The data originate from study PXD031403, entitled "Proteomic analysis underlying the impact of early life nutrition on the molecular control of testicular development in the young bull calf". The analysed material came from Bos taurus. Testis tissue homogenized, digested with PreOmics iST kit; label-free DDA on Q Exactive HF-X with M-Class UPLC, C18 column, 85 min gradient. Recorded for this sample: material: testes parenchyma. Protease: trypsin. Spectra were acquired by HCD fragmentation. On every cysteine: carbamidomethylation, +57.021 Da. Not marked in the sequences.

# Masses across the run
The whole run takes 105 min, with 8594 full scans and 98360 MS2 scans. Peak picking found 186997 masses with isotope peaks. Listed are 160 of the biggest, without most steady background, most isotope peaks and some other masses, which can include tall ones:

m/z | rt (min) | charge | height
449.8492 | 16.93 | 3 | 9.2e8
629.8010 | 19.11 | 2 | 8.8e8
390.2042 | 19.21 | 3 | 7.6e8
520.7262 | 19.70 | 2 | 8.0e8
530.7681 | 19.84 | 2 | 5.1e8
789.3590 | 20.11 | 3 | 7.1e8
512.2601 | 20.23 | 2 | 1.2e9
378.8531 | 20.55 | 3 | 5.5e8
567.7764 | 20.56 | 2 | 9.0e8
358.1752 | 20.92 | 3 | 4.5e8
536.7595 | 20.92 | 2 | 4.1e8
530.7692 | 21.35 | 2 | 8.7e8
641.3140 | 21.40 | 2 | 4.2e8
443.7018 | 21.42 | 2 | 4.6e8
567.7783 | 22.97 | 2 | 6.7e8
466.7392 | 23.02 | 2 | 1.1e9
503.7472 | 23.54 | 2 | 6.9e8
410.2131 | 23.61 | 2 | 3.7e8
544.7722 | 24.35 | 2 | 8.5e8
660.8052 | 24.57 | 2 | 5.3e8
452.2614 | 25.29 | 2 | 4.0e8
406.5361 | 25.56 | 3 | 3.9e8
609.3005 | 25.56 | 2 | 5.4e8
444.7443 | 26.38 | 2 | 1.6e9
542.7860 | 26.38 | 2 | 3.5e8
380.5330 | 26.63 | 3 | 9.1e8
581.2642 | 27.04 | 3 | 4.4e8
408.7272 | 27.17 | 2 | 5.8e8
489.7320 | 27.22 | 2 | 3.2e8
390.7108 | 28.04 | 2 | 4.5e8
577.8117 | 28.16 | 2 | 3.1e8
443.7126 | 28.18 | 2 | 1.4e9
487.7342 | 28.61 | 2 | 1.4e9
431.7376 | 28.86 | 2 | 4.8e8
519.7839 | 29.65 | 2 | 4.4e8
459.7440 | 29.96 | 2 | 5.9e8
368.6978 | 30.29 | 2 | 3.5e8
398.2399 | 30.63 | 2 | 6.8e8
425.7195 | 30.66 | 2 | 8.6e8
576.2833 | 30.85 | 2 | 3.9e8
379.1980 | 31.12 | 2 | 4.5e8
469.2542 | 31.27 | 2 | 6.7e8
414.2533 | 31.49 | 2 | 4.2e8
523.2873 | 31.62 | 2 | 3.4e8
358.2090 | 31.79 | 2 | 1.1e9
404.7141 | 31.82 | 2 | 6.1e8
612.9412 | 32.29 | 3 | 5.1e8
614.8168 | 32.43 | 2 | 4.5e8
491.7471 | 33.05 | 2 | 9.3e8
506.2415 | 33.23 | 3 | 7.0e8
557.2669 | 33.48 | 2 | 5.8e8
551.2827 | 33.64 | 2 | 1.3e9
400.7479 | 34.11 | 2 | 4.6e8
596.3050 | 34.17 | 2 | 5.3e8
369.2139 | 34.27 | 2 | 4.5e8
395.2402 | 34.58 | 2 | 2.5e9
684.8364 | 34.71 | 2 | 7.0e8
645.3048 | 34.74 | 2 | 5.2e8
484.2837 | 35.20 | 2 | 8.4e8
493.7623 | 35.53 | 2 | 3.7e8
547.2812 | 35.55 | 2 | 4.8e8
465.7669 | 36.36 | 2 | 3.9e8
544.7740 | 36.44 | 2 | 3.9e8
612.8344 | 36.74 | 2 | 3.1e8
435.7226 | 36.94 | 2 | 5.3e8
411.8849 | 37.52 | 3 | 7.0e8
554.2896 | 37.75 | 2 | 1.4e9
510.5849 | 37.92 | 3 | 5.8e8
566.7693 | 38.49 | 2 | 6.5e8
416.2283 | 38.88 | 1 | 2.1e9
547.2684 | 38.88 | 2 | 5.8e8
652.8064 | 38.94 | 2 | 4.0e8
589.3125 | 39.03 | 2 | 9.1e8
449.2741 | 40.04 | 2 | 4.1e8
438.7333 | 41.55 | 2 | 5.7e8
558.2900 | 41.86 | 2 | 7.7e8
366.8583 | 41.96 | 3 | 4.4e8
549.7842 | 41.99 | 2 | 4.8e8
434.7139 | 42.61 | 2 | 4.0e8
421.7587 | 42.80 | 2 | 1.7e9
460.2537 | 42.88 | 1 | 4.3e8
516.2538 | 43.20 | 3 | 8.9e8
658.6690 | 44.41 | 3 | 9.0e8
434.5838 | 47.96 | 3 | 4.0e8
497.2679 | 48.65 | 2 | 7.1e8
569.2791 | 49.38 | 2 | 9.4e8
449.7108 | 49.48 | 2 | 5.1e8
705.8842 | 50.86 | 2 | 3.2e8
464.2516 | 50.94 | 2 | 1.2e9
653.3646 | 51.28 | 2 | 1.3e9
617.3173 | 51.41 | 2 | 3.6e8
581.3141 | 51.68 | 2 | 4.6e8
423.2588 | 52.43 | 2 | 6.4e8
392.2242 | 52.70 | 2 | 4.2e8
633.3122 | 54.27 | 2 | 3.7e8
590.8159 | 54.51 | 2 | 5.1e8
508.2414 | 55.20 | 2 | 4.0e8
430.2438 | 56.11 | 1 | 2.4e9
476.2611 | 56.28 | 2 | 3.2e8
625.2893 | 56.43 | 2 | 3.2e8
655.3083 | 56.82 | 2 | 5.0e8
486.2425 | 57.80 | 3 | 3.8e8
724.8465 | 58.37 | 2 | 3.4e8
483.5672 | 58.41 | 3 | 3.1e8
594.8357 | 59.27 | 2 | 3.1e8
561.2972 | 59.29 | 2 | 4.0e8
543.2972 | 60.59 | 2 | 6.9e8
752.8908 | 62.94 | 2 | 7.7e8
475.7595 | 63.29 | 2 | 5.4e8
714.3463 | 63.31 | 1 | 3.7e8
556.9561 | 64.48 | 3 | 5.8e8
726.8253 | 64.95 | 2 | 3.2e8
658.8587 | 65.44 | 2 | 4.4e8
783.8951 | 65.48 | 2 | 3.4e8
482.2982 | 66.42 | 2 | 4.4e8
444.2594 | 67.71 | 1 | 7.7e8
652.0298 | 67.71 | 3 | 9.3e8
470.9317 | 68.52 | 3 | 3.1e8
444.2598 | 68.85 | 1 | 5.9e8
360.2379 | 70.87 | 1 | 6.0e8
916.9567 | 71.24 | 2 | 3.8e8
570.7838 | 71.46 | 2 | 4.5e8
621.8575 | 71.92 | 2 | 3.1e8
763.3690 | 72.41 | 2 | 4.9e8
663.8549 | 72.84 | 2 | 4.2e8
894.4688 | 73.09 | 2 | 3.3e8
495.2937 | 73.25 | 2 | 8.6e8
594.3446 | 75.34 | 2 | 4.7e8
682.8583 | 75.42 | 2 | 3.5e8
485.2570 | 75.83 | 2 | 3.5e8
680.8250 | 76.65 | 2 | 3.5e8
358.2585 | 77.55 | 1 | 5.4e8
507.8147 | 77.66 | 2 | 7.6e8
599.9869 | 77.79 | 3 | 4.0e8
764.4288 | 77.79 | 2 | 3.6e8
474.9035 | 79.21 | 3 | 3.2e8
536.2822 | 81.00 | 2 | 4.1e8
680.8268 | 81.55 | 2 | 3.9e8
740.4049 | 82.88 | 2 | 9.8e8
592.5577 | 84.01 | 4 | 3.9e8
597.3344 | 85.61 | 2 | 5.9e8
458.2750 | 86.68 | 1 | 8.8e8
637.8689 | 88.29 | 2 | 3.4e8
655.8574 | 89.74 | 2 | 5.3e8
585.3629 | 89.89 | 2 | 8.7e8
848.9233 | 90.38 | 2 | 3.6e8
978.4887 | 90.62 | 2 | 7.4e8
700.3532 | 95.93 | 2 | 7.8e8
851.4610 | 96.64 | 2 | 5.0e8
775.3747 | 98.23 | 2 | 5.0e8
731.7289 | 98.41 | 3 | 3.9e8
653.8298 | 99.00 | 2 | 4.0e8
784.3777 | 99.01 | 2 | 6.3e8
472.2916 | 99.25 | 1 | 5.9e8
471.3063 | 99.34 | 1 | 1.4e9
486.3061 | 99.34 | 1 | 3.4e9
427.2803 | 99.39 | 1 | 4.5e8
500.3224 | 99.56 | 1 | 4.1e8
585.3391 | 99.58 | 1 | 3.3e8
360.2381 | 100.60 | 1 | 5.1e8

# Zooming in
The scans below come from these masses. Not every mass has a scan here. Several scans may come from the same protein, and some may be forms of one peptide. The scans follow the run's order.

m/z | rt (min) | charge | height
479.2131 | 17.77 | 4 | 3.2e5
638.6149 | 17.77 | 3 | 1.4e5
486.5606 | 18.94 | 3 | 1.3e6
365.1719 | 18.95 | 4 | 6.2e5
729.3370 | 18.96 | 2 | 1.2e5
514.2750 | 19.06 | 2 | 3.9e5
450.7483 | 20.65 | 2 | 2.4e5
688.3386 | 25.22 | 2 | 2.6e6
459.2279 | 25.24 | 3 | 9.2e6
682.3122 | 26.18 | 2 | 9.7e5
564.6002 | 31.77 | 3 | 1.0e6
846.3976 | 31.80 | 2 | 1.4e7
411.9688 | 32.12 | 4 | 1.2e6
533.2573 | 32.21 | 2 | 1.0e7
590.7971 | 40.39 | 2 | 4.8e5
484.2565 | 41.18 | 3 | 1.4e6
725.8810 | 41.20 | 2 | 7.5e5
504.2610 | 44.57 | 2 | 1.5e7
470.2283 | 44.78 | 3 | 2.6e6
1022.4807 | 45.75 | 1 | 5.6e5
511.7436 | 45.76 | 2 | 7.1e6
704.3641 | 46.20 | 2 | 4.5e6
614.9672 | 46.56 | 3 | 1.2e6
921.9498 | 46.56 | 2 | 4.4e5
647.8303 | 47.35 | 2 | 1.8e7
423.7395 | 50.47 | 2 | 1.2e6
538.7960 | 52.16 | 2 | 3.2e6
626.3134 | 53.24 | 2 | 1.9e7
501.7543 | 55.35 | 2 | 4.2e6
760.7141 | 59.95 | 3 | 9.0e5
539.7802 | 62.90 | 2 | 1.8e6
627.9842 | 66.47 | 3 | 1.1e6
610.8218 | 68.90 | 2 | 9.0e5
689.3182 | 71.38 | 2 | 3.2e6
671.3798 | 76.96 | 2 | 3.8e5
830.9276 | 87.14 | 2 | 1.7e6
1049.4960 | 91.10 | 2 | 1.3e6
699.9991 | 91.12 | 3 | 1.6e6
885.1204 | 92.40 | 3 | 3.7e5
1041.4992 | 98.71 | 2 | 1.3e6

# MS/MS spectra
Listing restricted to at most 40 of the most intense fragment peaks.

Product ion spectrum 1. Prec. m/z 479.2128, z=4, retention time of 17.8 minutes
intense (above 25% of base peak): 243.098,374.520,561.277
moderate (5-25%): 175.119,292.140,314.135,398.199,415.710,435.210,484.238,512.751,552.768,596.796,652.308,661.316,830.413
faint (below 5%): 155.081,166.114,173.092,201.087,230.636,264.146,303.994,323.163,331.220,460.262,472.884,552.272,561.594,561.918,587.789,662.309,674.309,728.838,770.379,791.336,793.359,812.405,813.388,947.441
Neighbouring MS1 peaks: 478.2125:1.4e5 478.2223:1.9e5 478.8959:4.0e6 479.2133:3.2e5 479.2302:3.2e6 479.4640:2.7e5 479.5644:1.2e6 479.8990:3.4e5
Peak labels: 415.710 y(7)^2; 830.413 y(7); 561.594 y(14)^3; 813.388 y(7)-NH3; 793.359 y(13)^2; 728.838 y(12)^2
Proposed peptides:
#1 ACPEEDRPEEDREGPK (confidence 90%)
Protein: Mitochondrial ubiquitin ligase activator of NFKB 1 (MUL1, E1BGD5)

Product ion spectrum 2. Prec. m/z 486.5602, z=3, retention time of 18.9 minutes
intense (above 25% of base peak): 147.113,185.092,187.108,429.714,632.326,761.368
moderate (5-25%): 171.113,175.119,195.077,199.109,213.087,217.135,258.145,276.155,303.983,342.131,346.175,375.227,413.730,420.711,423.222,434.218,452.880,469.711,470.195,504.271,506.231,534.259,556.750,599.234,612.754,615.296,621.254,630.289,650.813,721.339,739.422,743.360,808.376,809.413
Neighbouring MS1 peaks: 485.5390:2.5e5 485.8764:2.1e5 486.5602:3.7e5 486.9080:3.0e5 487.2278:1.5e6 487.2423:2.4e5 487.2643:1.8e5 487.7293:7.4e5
Peak labels: 147.113 y(1); 199.109 b(2); 452.880 y(12)^3; 534.259 b(5); 506.231 y(9)^2; 630.289 y(11)^2; 171.113 a(2); 556.750 y(10)^2; 346.175 b(3)
Proposed peptides:
#1 TPFTSTDEHAHSK (confidence 90%)
Protein: Centrosomal protein of 170 kDa (CEP170, A0A3Q1MBV9)
Likely co-fragmented peptide: DPEQEVEK, 2+, precursor 487.23. Ions: 213.087 b(2); 276.155 y(2); 342.131 b(3); 375.227 y(3); 504.271 y(4); 599.234 b(5); 632.326 y(5); 761.368 y(6)

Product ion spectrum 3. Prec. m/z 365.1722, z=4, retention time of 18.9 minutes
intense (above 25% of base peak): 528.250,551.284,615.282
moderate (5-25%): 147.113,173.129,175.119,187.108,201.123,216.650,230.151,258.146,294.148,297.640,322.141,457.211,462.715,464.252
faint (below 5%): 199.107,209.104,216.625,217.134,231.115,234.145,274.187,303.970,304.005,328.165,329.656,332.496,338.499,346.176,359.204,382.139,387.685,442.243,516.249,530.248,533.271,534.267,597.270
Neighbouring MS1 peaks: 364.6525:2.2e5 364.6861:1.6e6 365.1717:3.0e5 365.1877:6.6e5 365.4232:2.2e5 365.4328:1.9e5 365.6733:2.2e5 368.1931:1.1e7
Same neutral mass as scan 2, at another charge and at about the same time. The peaks in common include that scan's b(2), b(3) and y(1).
Peak labels: 147.113 y(1); 462.715 y(8)^2; 199.107 b(2); 346.176 b(3); 442.243 y(4); 328.165 b(3)-H2O; 234.145 y(2); 516.249 b(5)-H2O
Proposed peptides:
#1 TPFTSTDEHAHSK (confidence 90%)
Protein: Centrosomal protein of 170 kDa (CEP170, A0A3Q1MBV9)

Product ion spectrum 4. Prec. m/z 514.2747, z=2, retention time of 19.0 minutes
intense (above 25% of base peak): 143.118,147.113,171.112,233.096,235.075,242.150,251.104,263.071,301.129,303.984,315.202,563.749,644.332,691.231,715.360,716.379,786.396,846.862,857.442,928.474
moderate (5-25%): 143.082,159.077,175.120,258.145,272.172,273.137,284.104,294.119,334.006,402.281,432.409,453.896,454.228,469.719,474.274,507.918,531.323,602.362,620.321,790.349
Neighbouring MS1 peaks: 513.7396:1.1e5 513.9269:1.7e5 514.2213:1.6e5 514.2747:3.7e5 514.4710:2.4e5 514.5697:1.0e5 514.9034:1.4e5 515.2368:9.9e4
Peak labels: 857.442 y(9); 171.112 b(2); 315.202 y(3); 143.118 a(2); 715.360 y(7); 242.150 b(3); 786.396 y(8); 147.113 y(1); 644.332 y(6); 928.474 y(10); 143.082 internal AA; 258.145 y(5)^2
Proposed peptides:
#1 VAAAAEAEPAK (confidence 99%)
Protein: hypoxia-inducible factor-proline dioxygenase (EGLN1, A0A3Q1M2B6)

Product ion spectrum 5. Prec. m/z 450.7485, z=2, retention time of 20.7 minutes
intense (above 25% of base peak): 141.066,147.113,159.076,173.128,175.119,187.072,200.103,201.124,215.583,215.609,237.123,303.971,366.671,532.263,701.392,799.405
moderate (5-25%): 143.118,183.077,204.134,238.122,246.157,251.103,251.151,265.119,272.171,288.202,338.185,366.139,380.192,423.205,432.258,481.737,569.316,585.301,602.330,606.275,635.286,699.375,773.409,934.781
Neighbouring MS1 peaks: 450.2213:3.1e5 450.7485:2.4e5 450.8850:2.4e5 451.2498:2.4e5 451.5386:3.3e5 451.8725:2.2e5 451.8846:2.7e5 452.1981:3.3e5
Peak labels: 175.119 y(1); 701.392 y(6); 200.103 b(2); 602.330 y(5); 183.077 b(2)-NH3; 585.301 y(5)-NH3; 246.157 y(2)
Proposed peptides:
#1 AQVQVEAR (confidence 95%)
Protein: Thioredoxin domain-containing protein 11 (TXNDC11, A4FUW8)

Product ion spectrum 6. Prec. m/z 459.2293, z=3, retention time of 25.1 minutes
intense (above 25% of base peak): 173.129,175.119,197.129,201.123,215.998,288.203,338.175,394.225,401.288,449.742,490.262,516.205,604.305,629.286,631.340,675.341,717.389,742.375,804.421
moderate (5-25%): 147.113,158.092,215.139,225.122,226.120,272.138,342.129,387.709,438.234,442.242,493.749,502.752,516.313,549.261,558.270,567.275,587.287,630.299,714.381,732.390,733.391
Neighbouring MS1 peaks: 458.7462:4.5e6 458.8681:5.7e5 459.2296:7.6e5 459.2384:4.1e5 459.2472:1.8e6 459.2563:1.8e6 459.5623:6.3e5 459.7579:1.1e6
Peak labels: 604.305 y(5); 675.341 y(6); 338.175 y(6)^2; 558.270 y(10)-H2O^2; 438.234 y(8)^2; 215.139 a(2); 567.275 y(10)^2; 493.749 y(9)-H2O^2; 147.113 y(1); 225.122 b(2)-H2O; 549.261 b(10)-NH3^2; 502.752 y(9)^2; 387.709 y(7)^2
Proposed peptides:
#1 ELEETVAGERDK (confidence 99%)
Protein: Lamin-B2 (LMNB2, F1MJI7)

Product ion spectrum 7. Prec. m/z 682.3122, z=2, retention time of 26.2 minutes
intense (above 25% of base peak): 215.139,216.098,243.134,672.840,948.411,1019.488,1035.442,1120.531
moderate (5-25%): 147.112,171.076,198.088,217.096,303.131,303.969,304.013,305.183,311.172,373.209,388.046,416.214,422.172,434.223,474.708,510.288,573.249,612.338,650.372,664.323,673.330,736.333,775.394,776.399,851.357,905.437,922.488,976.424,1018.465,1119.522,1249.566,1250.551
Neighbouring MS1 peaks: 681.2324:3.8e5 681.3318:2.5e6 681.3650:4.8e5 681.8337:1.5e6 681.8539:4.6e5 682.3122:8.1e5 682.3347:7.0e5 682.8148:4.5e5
Peak labels: 948.411 y(8); 1035.442 y(9); 147.112 y(1); 474.708 y(8)^2; 573.249 y(10)-H2O^2; 311.172 b(3)-H2O; 736.333 y(6); 416.214 b(4); 422.172 y(3); 851.357 y(7); 303.131 internal SQS
Proposed peptides:
#1 LSQSPDSNLCDK (confidence 99%)
Protein: Armadillo repeat-containing protein 8 (ARMC8, Q2KI54)
Likely co-fragmented peptide: IETNENNLESAK, 2+, precursor 681.33. Ions: 243.134 b(2); 305.183 y(3); 434.223 y(4); 775.394 y(7); 1119.522 y(10)

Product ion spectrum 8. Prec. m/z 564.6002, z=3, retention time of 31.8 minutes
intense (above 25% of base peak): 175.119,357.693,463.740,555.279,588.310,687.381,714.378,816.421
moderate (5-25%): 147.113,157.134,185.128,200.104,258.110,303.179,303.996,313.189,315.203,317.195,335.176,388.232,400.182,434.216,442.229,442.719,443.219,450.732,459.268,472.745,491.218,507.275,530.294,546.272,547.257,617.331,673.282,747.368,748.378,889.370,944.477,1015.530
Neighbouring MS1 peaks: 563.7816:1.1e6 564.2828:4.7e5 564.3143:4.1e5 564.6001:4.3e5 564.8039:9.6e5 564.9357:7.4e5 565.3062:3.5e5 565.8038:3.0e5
Peak labels: 714.378 y(7); 357.693 y(7)^2; 147.113 y(1); 617.331 y(6); 315.203 y(3); 889.370 b(9)-H2O; 530.294 y(5); 673.282 b(7); 400.182 internal PSSQ
Proposed peptides:
#1 AGQEETGFSAPSSQPAK (confidence 90%)
Protein: Solute carrier family 29 member 1 (SLC29A1, F6PZI3)
Likely co-fragmented peptide: LAQEVEAAAAR, 2+, precursor 564.80. Ions: 175.119 y(1); 185.128 b(2); 313.189 b(3); 317.195 y(3); 388.232 y(4); 442.229 b(4); 459.268 y(5); 588.310 y(6); 687.381 y(7); 816.421 y(8); 944.477 y(9)

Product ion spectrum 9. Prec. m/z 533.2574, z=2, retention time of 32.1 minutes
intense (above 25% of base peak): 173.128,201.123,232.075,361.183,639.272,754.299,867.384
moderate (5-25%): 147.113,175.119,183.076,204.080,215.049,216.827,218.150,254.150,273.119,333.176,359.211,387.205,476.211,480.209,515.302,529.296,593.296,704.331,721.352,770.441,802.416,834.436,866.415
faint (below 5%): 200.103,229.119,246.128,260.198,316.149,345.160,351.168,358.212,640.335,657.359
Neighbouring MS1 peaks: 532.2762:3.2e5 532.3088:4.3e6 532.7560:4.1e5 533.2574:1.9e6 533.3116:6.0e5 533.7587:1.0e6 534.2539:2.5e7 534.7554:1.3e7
Peak labels: 361.183 y(6)^2; 232.075 b(2); 834.436 y(7); 593.296 y(5); 721.352 y(6); 770.441 y(7)-CH4SO; 704.331 y(6)-NH3; 147.113 y(1); 480.209 y(4); 204.080 a(2); 529.296 y(5)-CH4SO; 351.168 y(3); 345.160 b(3); 657.359 y(6)-CH4SO
Proposed peptides:
#1 ACLQIEM[Oxidation]GK (confidence 99%)
Protein: Lamin-B2 (LMNB2, F1MJI7)

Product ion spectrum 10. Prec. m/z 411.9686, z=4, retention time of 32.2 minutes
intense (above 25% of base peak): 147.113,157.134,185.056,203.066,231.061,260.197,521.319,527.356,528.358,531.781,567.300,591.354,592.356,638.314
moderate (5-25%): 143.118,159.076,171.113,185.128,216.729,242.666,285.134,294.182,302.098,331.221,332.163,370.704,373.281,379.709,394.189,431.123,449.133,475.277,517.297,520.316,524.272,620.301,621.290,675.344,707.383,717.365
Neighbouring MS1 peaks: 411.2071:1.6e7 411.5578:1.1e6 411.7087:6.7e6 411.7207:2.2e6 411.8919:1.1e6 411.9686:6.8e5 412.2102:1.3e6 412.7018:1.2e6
Peak labels: 147.113 y(1); 675.344 y(6)
Proposed peptides:
#1 IRELEETVAGERDK (confidence 60%)
Protein: Lamin-B2 (LMNB2, F1MJI7), if the peptide is right
Likely co-fragmented peptide: DDAM[Oxidation]LLK, 2+, precursor 411.21. Ions: 231.061 b(2); 260.197 y(2); 302.098 b(3); 373.281 y(3); 449.133 b(4); 520.316 y(4); 591.354 y(5)

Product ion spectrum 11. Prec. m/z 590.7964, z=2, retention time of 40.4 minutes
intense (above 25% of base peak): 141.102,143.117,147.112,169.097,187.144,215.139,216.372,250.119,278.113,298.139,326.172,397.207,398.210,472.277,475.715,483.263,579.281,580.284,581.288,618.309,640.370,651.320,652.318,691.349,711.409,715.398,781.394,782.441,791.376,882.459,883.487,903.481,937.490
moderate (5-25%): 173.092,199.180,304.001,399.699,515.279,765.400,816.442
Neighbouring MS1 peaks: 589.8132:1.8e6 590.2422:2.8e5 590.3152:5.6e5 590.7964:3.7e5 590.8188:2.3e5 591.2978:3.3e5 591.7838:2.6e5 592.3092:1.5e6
Peak labels: 250.119 a(2); 903.481 y(9); 715.398 y(7); 278.113 b(2); 147.112 y(1); 816.442 y(8)
Proposed peptides:
#1 NYSTPVGLDSK (confidence 90%)
Protein: Methenyltetrahydrofolate synthase domain-containing protein (MTHFSD, Q2KI24)

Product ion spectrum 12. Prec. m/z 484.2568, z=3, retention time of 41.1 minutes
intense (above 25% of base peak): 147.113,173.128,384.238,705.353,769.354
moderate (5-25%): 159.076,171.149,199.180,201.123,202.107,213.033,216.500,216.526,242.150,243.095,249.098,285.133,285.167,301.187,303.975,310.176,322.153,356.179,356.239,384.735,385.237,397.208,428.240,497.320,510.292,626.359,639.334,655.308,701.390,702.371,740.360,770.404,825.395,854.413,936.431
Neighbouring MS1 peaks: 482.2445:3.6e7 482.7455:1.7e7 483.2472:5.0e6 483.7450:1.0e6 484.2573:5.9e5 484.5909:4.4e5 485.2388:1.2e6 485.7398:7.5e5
Peak labels: 147.113 y(1); 384.238 b(3); 497.320 b(4); 397.208 y(3); 825.395 y(7); 626.359 b(5); 356.239 a(3); 510.292 y(4); 639.334 y(5); 310.176 y(2); 285.167 b(2); 936.431 y(8)-H2O
Proposed peptides:
#1 RQVLEGEEISYK (confidence 99%)
Protein: Lamin-B2 (LMNB2, F1MJI7)

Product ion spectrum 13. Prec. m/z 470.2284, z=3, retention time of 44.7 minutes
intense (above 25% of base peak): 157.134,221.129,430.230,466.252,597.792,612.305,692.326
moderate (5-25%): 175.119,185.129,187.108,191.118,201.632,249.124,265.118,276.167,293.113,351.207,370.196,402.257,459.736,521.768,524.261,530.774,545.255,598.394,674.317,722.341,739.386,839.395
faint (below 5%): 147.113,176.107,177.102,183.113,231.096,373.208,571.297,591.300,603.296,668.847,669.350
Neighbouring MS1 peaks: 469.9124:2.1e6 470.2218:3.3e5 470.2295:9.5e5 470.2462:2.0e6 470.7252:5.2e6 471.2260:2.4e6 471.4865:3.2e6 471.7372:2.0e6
Peak labels: 597.792 y(9)^2; 187.108 a(2); 175.119 y(1); 276.167 y(2); 459.736 y(7)^2; 524.261 y(8)^2
Proposed peptides:
#1 DVFEEEVRETR (confidence 90%)
Protein: Lamin-B2 (LMNB2, F1MJI7)
Likely co-fragmented peptide: TFFDGPEK, 2+, precursor 470.73. Ions: 147.113 y(1); 249.124 b(2); 373.208 y(3); 430.230 y(4); 545.255 y(5); 692.326 y(6); 839.395 y(7)

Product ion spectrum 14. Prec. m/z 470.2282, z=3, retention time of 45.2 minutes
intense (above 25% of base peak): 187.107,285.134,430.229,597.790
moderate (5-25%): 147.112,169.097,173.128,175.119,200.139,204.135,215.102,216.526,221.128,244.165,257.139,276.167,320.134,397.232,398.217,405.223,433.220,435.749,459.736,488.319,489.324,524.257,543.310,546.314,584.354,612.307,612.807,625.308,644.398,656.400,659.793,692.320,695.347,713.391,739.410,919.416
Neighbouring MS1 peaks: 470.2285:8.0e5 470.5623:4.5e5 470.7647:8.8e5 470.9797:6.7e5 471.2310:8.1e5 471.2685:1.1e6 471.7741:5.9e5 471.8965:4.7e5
Same precursor as scan 13. Shared peaks include scan 13's y(1), y(2), y(7)^2, y(8)^2 and y(9)^2.
Peak labels: 597.790 y(9)^2; 187.107 a(2); 524.257 y(8)^2; 175.119 y(1); 459.736 y(7)^2; 276.167 y(2); 215.102 b(2)
Proposed peptides:
#1 DVFEEEVRETR (confidence 99%)
Protein: Lamin-B2 (LMNB2, F1MJI7)

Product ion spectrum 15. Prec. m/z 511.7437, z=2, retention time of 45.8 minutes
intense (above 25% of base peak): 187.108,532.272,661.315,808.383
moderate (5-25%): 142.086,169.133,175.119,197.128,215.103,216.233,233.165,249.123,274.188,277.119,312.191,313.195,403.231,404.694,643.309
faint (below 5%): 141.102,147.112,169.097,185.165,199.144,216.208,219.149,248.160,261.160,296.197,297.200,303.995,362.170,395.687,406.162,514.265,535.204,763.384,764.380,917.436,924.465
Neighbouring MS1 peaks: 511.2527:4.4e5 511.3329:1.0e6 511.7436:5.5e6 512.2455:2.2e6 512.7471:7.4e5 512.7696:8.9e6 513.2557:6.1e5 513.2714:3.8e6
Compared with scan 14, the neutral mass is about 386.19 Da lighter. The peaks in common include that scan's b(2) and y(1). Shifted by that mass, divided by the ion's charge: that scan's y(9)^2 to 404.694 (y(6)^2 here).
Peak labels: 808.383 y(6); 187.108 a(2); 661.315 y(5); 532.272 y(4); 215.103 b(2); 274.188 y(2); 249.123 internal FE-CO; 277.119 internal FE; 175.119 y(1); 404.694 y(6)^2; 403.231 y(3); 643.309 y(5)-H2O; 514.265 y(4)-H2O; 406.162 internal FEE; 362.170 b(3); 535.204 internal FEEE; 395.687 y(6)-H2O^2
Proposed peptides:
#1 DVFEEEVR (confidence 99%)
Protein: Lamin-B2 (LMNB2, F1MJI7)

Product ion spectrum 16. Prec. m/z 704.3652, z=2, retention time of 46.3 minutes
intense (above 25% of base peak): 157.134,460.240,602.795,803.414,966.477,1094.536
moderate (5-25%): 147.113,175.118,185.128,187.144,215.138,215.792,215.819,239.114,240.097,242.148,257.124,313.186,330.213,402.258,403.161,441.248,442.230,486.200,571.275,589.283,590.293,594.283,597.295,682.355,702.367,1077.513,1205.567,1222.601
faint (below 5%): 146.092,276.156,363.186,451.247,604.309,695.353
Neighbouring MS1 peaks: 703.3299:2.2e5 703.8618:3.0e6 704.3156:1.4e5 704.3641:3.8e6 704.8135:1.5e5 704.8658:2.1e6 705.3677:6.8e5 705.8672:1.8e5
Peak labels: 460.240 y(4); 966.477 y(8); 803.414 y(7); 157.134 a(2); 602.795 y(10)-H2O^2; 1094.536 y(9); 589.283 y(5); 185.128 b(2); 313.186 b(3); 257.124 internal QQ; 702.367 y(6); 1077.513 y(9)-NH3; 571.275 y(5)-H2O; 1205.567 y(10)-NH3; 187.144 internal TL-CO; 441.248 b(4); 147.113 y(1); 442.230 y(4)-H2O; 1222.601 y(10); 242.148 internal LQ; 215.138 internal TL; 695.353 precursor-NH3^2; 276.156 y(2); 604.309 b(5); 363.186 y(3)
Proposed peptides:
#1 ALQQYTLEPSEK with an M+1 precursor (confidence 90%)
Protein: Coatomer subunit gamma-1 (COPG1, P53620)

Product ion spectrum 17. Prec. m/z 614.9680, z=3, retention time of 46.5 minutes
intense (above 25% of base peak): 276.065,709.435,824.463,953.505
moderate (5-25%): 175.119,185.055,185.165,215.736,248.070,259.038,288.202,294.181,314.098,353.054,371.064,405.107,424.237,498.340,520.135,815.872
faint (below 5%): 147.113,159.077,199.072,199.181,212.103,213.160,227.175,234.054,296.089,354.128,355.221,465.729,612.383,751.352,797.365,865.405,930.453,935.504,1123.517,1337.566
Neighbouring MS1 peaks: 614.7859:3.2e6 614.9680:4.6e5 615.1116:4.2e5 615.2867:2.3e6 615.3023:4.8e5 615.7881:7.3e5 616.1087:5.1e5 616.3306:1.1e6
Peak labels: 815.872 y(13)^2; 185.165 a(2); 294.181 y(2); 147.113 y(1); 213.160 b(2); 751.352 y(12)^2; 865.405 y(14)^2
Proposed peptides:
#1 LVEVDSSRQQEYDFK (confidence 90%)
Protein: Lamin-B2 (LMNB2, F1MJI7)
Likely co-fragmented peptide: DCEDPNPLIR, 2+, precursor 614.78. Ions: 175.119 y(1); 276.065 b(2); 288.202 y(2); 405.107 b(3); 498.340 y(4); 520.135 b(4); 612.383 y(5); 709.435 y(6); 824.463 y(7); 953.505 y(8)

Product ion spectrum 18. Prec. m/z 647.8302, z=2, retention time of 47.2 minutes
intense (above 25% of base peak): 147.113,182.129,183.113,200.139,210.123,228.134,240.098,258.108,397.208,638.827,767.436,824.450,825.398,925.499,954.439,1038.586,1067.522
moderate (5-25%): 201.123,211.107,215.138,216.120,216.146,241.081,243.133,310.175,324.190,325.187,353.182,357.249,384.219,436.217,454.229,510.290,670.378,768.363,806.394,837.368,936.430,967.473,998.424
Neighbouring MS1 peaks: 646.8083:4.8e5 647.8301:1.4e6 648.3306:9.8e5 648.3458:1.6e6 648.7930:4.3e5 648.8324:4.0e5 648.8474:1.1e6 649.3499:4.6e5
Compared with scan 12, the neutral mass is about 156.10 Da lighter. Shared peaks include scan 12's y(1), y(2), y(3), y(4) and y(7). Shifted by that mass: that scan's b(3) to 228.134 (b(2) here).
Peak labels: 825.398 y(7); 638.827 precursor-H2O^2; 1067.522 y(9); 200.139 a(2); 954.439 y(8); 183.113 internal IS-H2O; 397.208 y(3); 228.134 b(2); 147.113 y(1); 210.123 b(2)-H2O; 243.133 internal LE; 936.430 y(8)-H2O; 215.138 internal LE-CO; 324.190 b(3)-NH3; 201.123 internal IS; 310.175 y(2); 211.107 b(2)-NH3; 510.290 y(4); 967.473 b(9)-H2O
Proposed peptides:
#1 QVLEGEEISYK (confidence 99%)
Protein: Lamin-B2 (LMNB2, F1MJI7)
Likely co-fragmented peptide: EQITGPPESPIK, 2+, precursor 648.35. Ions: 258.108 b(2); 357.249 y(3); 670.378 y(6); 824.450 y(8); 925.499 y(9); 1038.586 y(10)

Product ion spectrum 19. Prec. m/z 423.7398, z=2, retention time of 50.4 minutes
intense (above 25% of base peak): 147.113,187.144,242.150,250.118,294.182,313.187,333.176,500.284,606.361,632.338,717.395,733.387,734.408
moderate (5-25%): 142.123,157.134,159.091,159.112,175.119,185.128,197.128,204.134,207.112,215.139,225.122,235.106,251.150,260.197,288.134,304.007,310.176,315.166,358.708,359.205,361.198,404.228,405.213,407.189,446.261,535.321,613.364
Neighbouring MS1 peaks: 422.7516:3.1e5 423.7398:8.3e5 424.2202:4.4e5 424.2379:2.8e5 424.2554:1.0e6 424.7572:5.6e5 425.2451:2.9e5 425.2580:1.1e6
Peak labels: 147.113 y(1); 187.144 a(2); 632.338 y(5); 733.387 y(6); 333.176 y(3); 215.139 b(2); 204.134 y(2); 446.261 y(4); 315.166 y(3)-H2O; 159.091 Imm-W; 197.128 b(2)-H2O
Proposed peptides:
#1 ITWIEGK (confidence 99%)
Protein: hypoxia-inducible factor-proline dioxygenase (EGLN1, A0A3Q1M2B6)

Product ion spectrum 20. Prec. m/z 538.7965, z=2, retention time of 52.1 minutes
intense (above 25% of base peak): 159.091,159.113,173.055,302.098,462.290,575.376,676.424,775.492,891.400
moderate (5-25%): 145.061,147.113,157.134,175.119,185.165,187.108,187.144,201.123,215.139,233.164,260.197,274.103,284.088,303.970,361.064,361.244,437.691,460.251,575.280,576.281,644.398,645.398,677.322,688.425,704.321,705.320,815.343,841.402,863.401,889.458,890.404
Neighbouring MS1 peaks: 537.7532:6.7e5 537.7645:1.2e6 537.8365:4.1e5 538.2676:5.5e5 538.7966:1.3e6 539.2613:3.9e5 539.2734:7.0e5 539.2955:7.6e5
Peak labels: 676.424 y(6); 775.492 y(7); 302.098 b(3); 173.055 b(2); 462.290 y(4); 575.376 y(5); 147.113 y(1); 260.197 y(2); 284.088 b(3)-H2O; 361.244 y(3); 145.061 a(2); 187.144 internal TL-CO; 215.139 internal TL; 274.103 a(3); 201.123 internal VT
Proposed peptides:
#1 DGEVTLTTLK (confidence 99%)
Protein: Paralemmin 2 (PALM2, F1N1T3)
Likely co-fragmented peptide: ALWEDEGVR, 2+, precursor 537.77. Ions: 175.119 y(1); 460.251 y(4); 575.280 y(5); 704.321 y(6); 890.404 y(7)

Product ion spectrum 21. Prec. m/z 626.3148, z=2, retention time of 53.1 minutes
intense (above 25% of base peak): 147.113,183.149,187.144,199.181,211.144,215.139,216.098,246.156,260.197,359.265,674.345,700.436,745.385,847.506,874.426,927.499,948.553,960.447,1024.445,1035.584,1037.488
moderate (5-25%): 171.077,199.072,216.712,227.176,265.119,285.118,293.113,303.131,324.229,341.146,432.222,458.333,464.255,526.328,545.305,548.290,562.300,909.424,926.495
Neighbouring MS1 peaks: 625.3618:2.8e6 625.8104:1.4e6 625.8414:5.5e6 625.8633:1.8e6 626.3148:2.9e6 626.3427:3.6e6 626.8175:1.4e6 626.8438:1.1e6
Peak labels: 187.144 a(2); 1037.488 y(9); 745.385 y(7); 215.139 b(2); 874.426 y(8); 246.156 y(2); 674.345 y(6); 545.305 y(5); 432.222 y(4)
Proposed peptides:
#1 TLYEAELADAR (confidence 99%)
Protein: Lamin-B2 (LMNB2, F1MJI7)
Likely co-fragmented peptide: TNSTFNQVVLK, 2+, precursor 625.84. Ions: 147.113 y(1); 216.098 b(2); 260.197 y(2); 303.131 b(3); 359.265 y(3); 458.333 y(4); 700.436 y(6); 847.506 y(7); 948.553 y(8); 1035.584 y(9)

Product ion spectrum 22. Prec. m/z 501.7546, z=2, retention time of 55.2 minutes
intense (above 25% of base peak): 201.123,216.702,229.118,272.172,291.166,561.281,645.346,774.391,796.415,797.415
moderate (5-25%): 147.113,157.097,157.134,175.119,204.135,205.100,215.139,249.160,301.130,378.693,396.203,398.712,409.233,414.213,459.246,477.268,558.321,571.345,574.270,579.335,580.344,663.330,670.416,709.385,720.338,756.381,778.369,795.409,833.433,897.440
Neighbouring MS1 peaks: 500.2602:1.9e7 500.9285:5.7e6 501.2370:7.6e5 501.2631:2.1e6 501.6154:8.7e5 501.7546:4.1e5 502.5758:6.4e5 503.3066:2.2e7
Peak labels: 201.123 a(2); 774.391 y(6); 645.346 y(5); 229.118 b(2); 175.119 y(1); 459.246 y(3); 378.693 y(6)-H2O^2; 756.381 y(6)-H2O
Proposed peptides:
#1 DLESVFHR (confidence 99%)
Protein: Lamin-B2 (LMNB2, F1MJI7)
Likely co-fragmented peptide: HYLFYDGESVSGK, 3+, precursor 501.24. Ions: 147.113 y(1); 204.135 y(2); 291.166 y(3); 301.130 b(2); 414.213 b(3); 477.268 y(5); 561.281 b(4); 663.330 y(7)

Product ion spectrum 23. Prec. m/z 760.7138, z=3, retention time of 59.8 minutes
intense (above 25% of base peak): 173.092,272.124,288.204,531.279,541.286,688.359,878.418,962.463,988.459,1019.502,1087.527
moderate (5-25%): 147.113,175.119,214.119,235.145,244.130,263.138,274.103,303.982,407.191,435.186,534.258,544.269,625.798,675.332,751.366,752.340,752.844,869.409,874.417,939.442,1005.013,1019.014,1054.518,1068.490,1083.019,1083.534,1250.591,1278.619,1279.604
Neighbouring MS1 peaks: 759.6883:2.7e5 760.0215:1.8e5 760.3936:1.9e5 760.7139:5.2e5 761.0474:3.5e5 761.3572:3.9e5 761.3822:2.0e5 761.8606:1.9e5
Peak labels: 173.092 y(2); 962.463 b(19)^2; 878.418 b(17)^2; 688.359 b(14)^2; 1068.490 b(11); 1019.014 b(20)^2; 1278.619 b(13); 244.130 y(3); 1054.518 b(21)^2; 1083.019 b(22)^2; 274.103 b(3); 939.442 b(10); 869.409 b(17)-H2O^2
Proposed peptides:
#1 ASDLVGSHTAEPLPDHQPAIAGP (confidence 90%)
Protein: Methenyltetrahydrofolate synthase domain-containing protein (MTHFSD, Q2KI24)

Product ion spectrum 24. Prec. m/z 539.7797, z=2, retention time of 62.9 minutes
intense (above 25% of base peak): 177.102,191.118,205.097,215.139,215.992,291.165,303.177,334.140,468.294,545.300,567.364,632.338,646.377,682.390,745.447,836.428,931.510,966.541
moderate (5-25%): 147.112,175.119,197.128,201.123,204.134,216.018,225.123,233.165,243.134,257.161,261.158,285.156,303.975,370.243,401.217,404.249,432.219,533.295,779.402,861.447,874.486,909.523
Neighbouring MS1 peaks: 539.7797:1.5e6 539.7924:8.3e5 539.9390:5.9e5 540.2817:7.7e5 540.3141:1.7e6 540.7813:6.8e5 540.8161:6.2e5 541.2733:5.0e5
Peak labels: 632.338 y(5); 836.428 y(7); 215.139 a(2); 931.510 y(8)-H2O; 303.177 y(2); 545.300 y(4); 432.219 y(3); 225.123 b(2)-H2O; 175.119 y(1); 779.402 y(6); 243.134 b(2)
Proposed peptides:
#1 ELGFSLEQR (confidence 99%)
Protein: Histone PARylation factor 1 (HPF1, A2VDY4)
Likely co-fragmented peptide: FGEVLEISGK, 2+, precursor 539.79. Ions: 147.112 y(1); 204.134 y(2); 205.097 b(2); 291.165 y(3); 334.140 b(3); 404.249 y(4); 533.295 y(5); 646.377 y(6); 745.447 y(7); 874.486 y(8)

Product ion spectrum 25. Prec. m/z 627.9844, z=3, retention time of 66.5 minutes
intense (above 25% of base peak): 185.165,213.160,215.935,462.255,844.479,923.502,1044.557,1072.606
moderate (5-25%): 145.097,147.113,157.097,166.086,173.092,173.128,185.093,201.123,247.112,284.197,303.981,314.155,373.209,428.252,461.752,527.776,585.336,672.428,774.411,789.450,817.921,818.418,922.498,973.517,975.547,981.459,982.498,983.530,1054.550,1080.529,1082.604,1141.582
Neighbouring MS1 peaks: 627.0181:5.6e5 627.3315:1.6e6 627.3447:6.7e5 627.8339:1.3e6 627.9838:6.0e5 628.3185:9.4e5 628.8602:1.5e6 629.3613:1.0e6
Peak labels: 1080.529 y(9); 373.209 y(3); 147.113 y(1); 981.459 y(8); 818.418 y(15)^2; 247.112 b(2)
Proposed peptides:
#1 VM[Oxidation]GALNTVVENLHDPEK (confidence 90%)
Protein: Cytoglobin (CYGB, E1BMU2)
Likely co-fragmented peptide: VIAEGDLGIIEK, 2+, precursor 628.86. Ions: 213.160 b(2); 284.197 b(3); 672.428 y(6); 844.479 y(8); 973.517 y(9); 1044.557 y(10)

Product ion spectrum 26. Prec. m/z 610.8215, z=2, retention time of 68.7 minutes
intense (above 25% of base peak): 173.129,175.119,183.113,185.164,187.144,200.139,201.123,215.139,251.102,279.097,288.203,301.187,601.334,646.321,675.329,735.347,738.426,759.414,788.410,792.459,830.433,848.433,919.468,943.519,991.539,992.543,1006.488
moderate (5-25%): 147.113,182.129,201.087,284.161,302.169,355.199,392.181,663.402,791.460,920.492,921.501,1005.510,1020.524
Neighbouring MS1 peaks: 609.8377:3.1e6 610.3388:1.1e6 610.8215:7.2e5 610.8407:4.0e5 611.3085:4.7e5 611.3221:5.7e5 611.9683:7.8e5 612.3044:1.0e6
Peak labels: 173.129 a(2); 735.347 y(6); 201.123 b(2); 848.433 y(7); 301.187 y(3); 919.468 y(8); 183.113 b(2)-H2O; 1020.524 y(9); 355.199 b(4)-H2O; 147.113 y(1); 302.169 b(3); 284.161 b(3)-H2O
Proposed peptides:
#1 SLTAITM[Oxidation]WPGK (confidence 99%)
Protein: Solute carrier family 29 member 1 (SLC29A1, F6PZI3)

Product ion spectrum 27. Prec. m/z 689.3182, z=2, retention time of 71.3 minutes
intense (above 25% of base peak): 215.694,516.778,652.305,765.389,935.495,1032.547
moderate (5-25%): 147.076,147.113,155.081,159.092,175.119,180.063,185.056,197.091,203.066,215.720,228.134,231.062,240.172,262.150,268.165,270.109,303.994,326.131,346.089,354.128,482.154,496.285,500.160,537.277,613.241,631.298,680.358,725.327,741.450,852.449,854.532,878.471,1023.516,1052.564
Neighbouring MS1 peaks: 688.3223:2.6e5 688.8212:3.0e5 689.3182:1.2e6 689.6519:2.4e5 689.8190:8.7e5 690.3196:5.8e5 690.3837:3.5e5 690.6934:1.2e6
Peak labels: 765.389 y(6); 516.778 y(9)^2; 652.305 y(5); 1032.547 y(9); 935.495 y(8); 537.277 y(4); 231.062 b(2); 346.089 b(3); 613.241 b(6); 878.471 y(7); 500.160 b(5); 268.165 internal PGI; 155.081 internal PG; 262.150 y(2); 270.109 internal DPG; 203.066 a(2); 175.119 y(1); 482.154 b(5)-H2O
Proposed peptides:
#1 DDDPGILDQFSR (confidence 99%)
Protein: Paralemmin 2 (PALM2, F1N1T3)

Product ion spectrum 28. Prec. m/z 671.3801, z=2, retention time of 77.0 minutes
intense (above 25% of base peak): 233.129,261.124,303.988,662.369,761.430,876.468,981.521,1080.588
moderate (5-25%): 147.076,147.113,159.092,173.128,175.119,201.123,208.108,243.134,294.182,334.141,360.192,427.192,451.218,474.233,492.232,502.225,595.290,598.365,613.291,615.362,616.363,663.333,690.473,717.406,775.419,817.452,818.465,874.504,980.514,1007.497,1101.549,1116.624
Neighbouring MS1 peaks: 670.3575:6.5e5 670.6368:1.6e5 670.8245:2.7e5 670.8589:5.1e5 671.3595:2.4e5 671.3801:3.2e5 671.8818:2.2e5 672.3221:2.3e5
Peak labels: 662.369 precursor-H2O^2; 761.430 y(7); 451.218 b(4)-NH3; 598.365 y(6); 980.514 b(9)-NH3; 175.119 y(1); 874.504 y(8); 208.108 b(2)-H2O; 1116.624 y(10)
Proposed peptides:
#1 QPIEIYGPVGLR (confidence 90%)
Protein: Zinc phosphodiesterase ELAC protein 1 (ELAC1, Q29RY4)

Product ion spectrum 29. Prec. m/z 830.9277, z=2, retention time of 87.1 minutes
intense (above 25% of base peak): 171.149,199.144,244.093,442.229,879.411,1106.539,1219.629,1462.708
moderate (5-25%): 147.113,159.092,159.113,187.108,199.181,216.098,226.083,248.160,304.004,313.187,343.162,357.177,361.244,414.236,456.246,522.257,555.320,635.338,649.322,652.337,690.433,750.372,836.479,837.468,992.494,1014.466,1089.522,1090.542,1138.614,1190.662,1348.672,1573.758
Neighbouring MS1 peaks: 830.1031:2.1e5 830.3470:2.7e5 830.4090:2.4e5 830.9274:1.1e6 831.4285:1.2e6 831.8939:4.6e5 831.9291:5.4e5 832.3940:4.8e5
Peak labels: none made
Proposed peptides: no confident match

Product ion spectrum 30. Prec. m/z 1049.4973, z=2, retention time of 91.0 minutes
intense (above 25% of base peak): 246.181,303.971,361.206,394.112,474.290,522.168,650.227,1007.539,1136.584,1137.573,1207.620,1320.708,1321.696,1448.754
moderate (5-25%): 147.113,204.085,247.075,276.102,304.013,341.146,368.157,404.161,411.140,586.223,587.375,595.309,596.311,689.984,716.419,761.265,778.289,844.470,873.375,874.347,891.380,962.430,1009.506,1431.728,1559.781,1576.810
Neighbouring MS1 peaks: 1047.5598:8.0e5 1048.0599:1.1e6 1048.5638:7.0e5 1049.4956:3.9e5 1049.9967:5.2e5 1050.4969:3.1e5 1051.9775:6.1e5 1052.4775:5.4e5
Peak labels: 1207.620 y(10); 1136.584 y(9); 1007.539 y(8); 1320.708 y(11); 361.206 y(3); 246.181 y(2); 394.112 b(3); 1448.754 y(12); 650.227 b(5); 474.290 y(4); 522.168 b(4); 276.102 internal M[Oxidation]Q; 147.113 y(1); 844.470 y(7); 587.375 y(5); 404.161 internal M[Oxidation]QQ; 891.380 b(7); 1431.728 y(12)-NH3; 595.309 y(10)-H2O^2; 1576.810 y(13); 778.289 b(6); 716.419 y(6); 874.347 b(7)-NH3; 247.075 b(2); 1559.781 y(13)-NH3; 761.265 b(6)-NH3
Proposed peptides:
#1 DMM[Oxidation]QQQLAEYQELLDVK (confidence 95%)
Protein: Lamin-B2 (LMNB2, F1MJI7)

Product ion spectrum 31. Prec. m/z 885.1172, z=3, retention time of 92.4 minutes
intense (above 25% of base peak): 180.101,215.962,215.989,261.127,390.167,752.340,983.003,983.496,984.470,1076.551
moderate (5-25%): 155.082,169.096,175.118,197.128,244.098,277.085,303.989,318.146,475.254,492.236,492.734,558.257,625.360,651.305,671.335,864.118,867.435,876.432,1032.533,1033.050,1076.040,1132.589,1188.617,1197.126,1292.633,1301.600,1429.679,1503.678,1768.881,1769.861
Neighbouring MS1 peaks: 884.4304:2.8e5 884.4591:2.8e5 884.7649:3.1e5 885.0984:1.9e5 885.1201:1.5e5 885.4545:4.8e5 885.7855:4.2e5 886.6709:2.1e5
Peak labels: 983.496 y(18)^2 iso1; 983.003 y(18)^2; 390.167 b(3); 261.127 b(2); 1076.551 y(10); 1076.040 y(20)^2; 1768.881 y(16); 1032.533 y(19)^2; 197.128 b(2)-CH4SO; 1188.617 y(22)-NH3^2; 1429.679 y(13); 1197.126 y(22)^2; 175.118 y(1); 1292.633 y(12); 1132.589 y(21)^2; 876.432 y(16)-NH3^2; 671.335 b(6)-H2O
Proposed peptides:
#1 IM[Oxidation]ELSVPVPLEHDTDISESGISLR (confidence 90%)
Protein: Centrosomal protein of 170 kDa (CEP170, A0A3Q1MBV9)

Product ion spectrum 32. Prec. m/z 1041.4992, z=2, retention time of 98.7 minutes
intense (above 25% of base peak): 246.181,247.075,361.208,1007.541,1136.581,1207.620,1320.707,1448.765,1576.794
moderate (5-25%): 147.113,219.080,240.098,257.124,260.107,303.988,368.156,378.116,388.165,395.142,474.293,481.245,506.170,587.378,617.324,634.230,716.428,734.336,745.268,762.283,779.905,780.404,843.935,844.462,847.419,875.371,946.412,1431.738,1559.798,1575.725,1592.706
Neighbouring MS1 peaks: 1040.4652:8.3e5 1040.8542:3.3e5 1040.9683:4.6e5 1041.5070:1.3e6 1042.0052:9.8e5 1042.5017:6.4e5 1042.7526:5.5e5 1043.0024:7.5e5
Compared with scan 30, this peptide measures about 16.00 Da lighter. Shared peaks include that scan's y(3), y(4), y(5), y(8), y(9), y(10), y(11) and y(12). Shifted by that mass: that scan's b(3) to 378.116, b(4) to 506.170, b(5) to 634.230, b(6) to 762.283, b(7) to 875.371.
Peak labels: 1207.620 y(10); 1320.707 y(11); 1136.581 y(9); 247.075 b(2); 1007.541 y(8); 1448.765 y(12); 361.208 y(3); 246.181 y(2); 260.107 internal MQ; 378.116 b(3); 257.124 internal QQ; 875.371 b(7); 474.293 y(4); 634.230 b(5); 587.378 y(5); 762.283 b(6); 1431.738 y(12)-NH3; 147.113 y(1); 1559.798 y(13)-NH3; 506.170 b(4); 219.080 a(2); 843.935 y(14)-H2O^2; 946.412 b(8); 780.404 y(13)-NH3^2; 779.905 y(13)-H2O^2; 388.165 internal MQQ; 745.268 b(6)-NH3
Proposed peptides:
#1 DMMQQQLAEYQELLDVK (confidence 99%)
Protein: Lamin-B2 (LMNB2, F1MJI7)

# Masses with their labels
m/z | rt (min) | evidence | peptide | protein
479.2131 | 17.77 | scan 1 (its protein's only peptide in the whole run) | ACPEEDRPEEDREGPK | MUL1 (rests on one peptide)
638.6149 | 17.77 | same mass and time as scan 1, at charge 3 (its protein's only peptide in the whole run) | ACPEEDRPEEDREGPK | MUL1 (rests on one peptide)
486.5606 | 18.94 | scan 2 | TPFTSTDEHAHSK | CEP170
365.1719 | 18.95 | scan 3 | TPFTSTDEHAHSK | CEP170
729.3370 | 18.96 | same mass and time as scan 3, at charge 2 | TPFTSTDEHAHSK | CEP170
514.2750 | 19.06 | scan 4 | VAAAAEAEPAK | EGLN1
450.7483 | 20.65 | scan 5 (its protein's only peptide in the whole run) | AQVQVEAR | TXNDC11 (rests on one peptide)
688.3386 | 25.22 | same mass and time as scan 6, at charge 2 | ELEETVAGERDK | LMNB2
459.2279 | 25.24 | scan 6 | ELEETVAGERDK | LMNB2
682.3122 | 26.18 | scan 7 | LSQSPDSNLCDK | ARMC8
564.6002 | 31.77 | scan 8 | AGQEETGFSAPSSQPAK | SLC29A1
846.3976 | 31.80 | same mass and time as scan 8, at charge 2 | AGQEETGFSAPSSQPAK | SLC29A1
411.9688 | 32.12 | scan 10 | IRELEETVAGERDK (uncertain) | LMNB2, if the peptide is right
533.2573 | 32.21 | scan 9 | ACLQIEM[Oxidation]GK | LMNB2
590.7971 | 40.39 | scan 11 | NYSTPVGLDSK | MTHFSD
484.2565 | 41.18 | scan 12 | RQVLEGEEISYK | LMNB2
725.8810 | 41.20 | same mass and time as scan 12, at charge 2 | RQVLEGEEISYK | LMNB2
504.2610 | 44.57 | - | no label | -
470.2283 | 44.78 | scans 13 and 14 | DVFEEEVRETR | LMNB2
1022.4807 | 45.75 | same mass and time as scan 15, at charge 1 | DVFEEEVR | LMNB2
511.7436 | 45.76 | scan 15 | DVFEEEVR | LMNB2
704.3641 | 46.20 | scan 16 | ALQQYTLEPSEK with an M+1 precursor | COPG1
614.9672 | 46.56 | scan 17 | LVEVDSSRQQEYDFK | LMNB2
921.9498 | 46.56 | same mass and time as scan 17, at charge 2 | LVEVDSSRQQEYDFK | LMNB2
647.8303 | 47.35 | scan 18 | QVLEGEEISYK | LMNB2
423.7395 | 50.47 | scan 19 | ITWIEGK | EGLN1
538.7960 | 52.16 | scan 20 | DGEVTLTTLK | PALM2
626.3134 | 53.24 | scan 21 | TLYEAELADAR | LMNB2
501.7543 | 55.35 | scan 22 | DLESVFHR | LMNB2
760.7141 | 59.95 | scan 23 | ASDLVGSHTAEPLPDHQPAIAGP | MTHFSD
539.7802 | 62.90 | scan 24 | ELGFSLEQR | HPF1
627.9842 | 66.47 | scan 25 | VM[Oxidation]GALNTVVENLHDPEK | CYGB
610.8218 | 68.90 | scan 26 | SLTAITM[Oxidation]WPGK | SLC29A1
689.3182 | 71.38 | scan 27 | DDDPGILDQFSR | PALM2
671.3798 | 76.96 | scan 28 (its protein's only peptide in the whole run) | QPIEIYGPVGLR | ELAC1 (rests on one peptide)
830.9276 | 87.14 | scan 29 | no label | -
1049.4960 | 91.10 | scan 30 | DMM[Oxidation]QQQLAEYQELLDVK | LMNB2
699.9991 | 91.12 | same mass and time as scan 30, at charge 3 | DMM[Oxidation]QQQLAEYQELLDVK | LMNB2
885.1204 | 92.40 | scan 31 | IM[Oxidation]ELSVPVPLEHDTDISESGISLR | CEP170
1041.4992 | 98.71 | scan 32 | DMMQQQLAEYQELLDVK | LMNB2

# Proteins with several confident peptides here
- Scans 2, 3 and 31: 2 peptides of Centrosomal protein of 170 kDa (CEP170, A0A3Q1MBV9). These scans cover residues 665-688 and 1118-1130 of its 1647 residues.
- Scans 4 and 19: 2 peptides of hypoxia-inducible factor-proline dioxygenase (EGLN1, A0A3Q1M2B6). These scans cover residues 141-151 and 250-256 of its 420 residues.
- Scans 6, 9, 12, 13, 14, 15, 17, 18, 21, 22, 30 and 32: 10 peptides of Lamin-B2 (LMNB2, F1MJI7). These scans cover residues 98-108, 119-127, 155-162, 228-238, 245-259, 341-352, 369-385 and 512-523 of its 628 residues. Scan 10 may belong here too.
- Scans 8 and 26: 2 peptides of Solute carrier family 29 member 1 (SLC29A1, F6PZI3). These scans cover residues 340-356 and 425-435 of its 535 residues.
- Scans 11 and 23: 2 peptides of Methenyltetrahydrofolate synthase domain-containing protein (MTHFSD, Q2KI24). These scans cover residues 120-130 and 358-380 of its 380 residues.
- Scans 20 and 27: 2 peptides of Paralemmin 2 (PALM2, F1N1T3). These scans cover residues 206-215 and 485-496 of its 912 residues.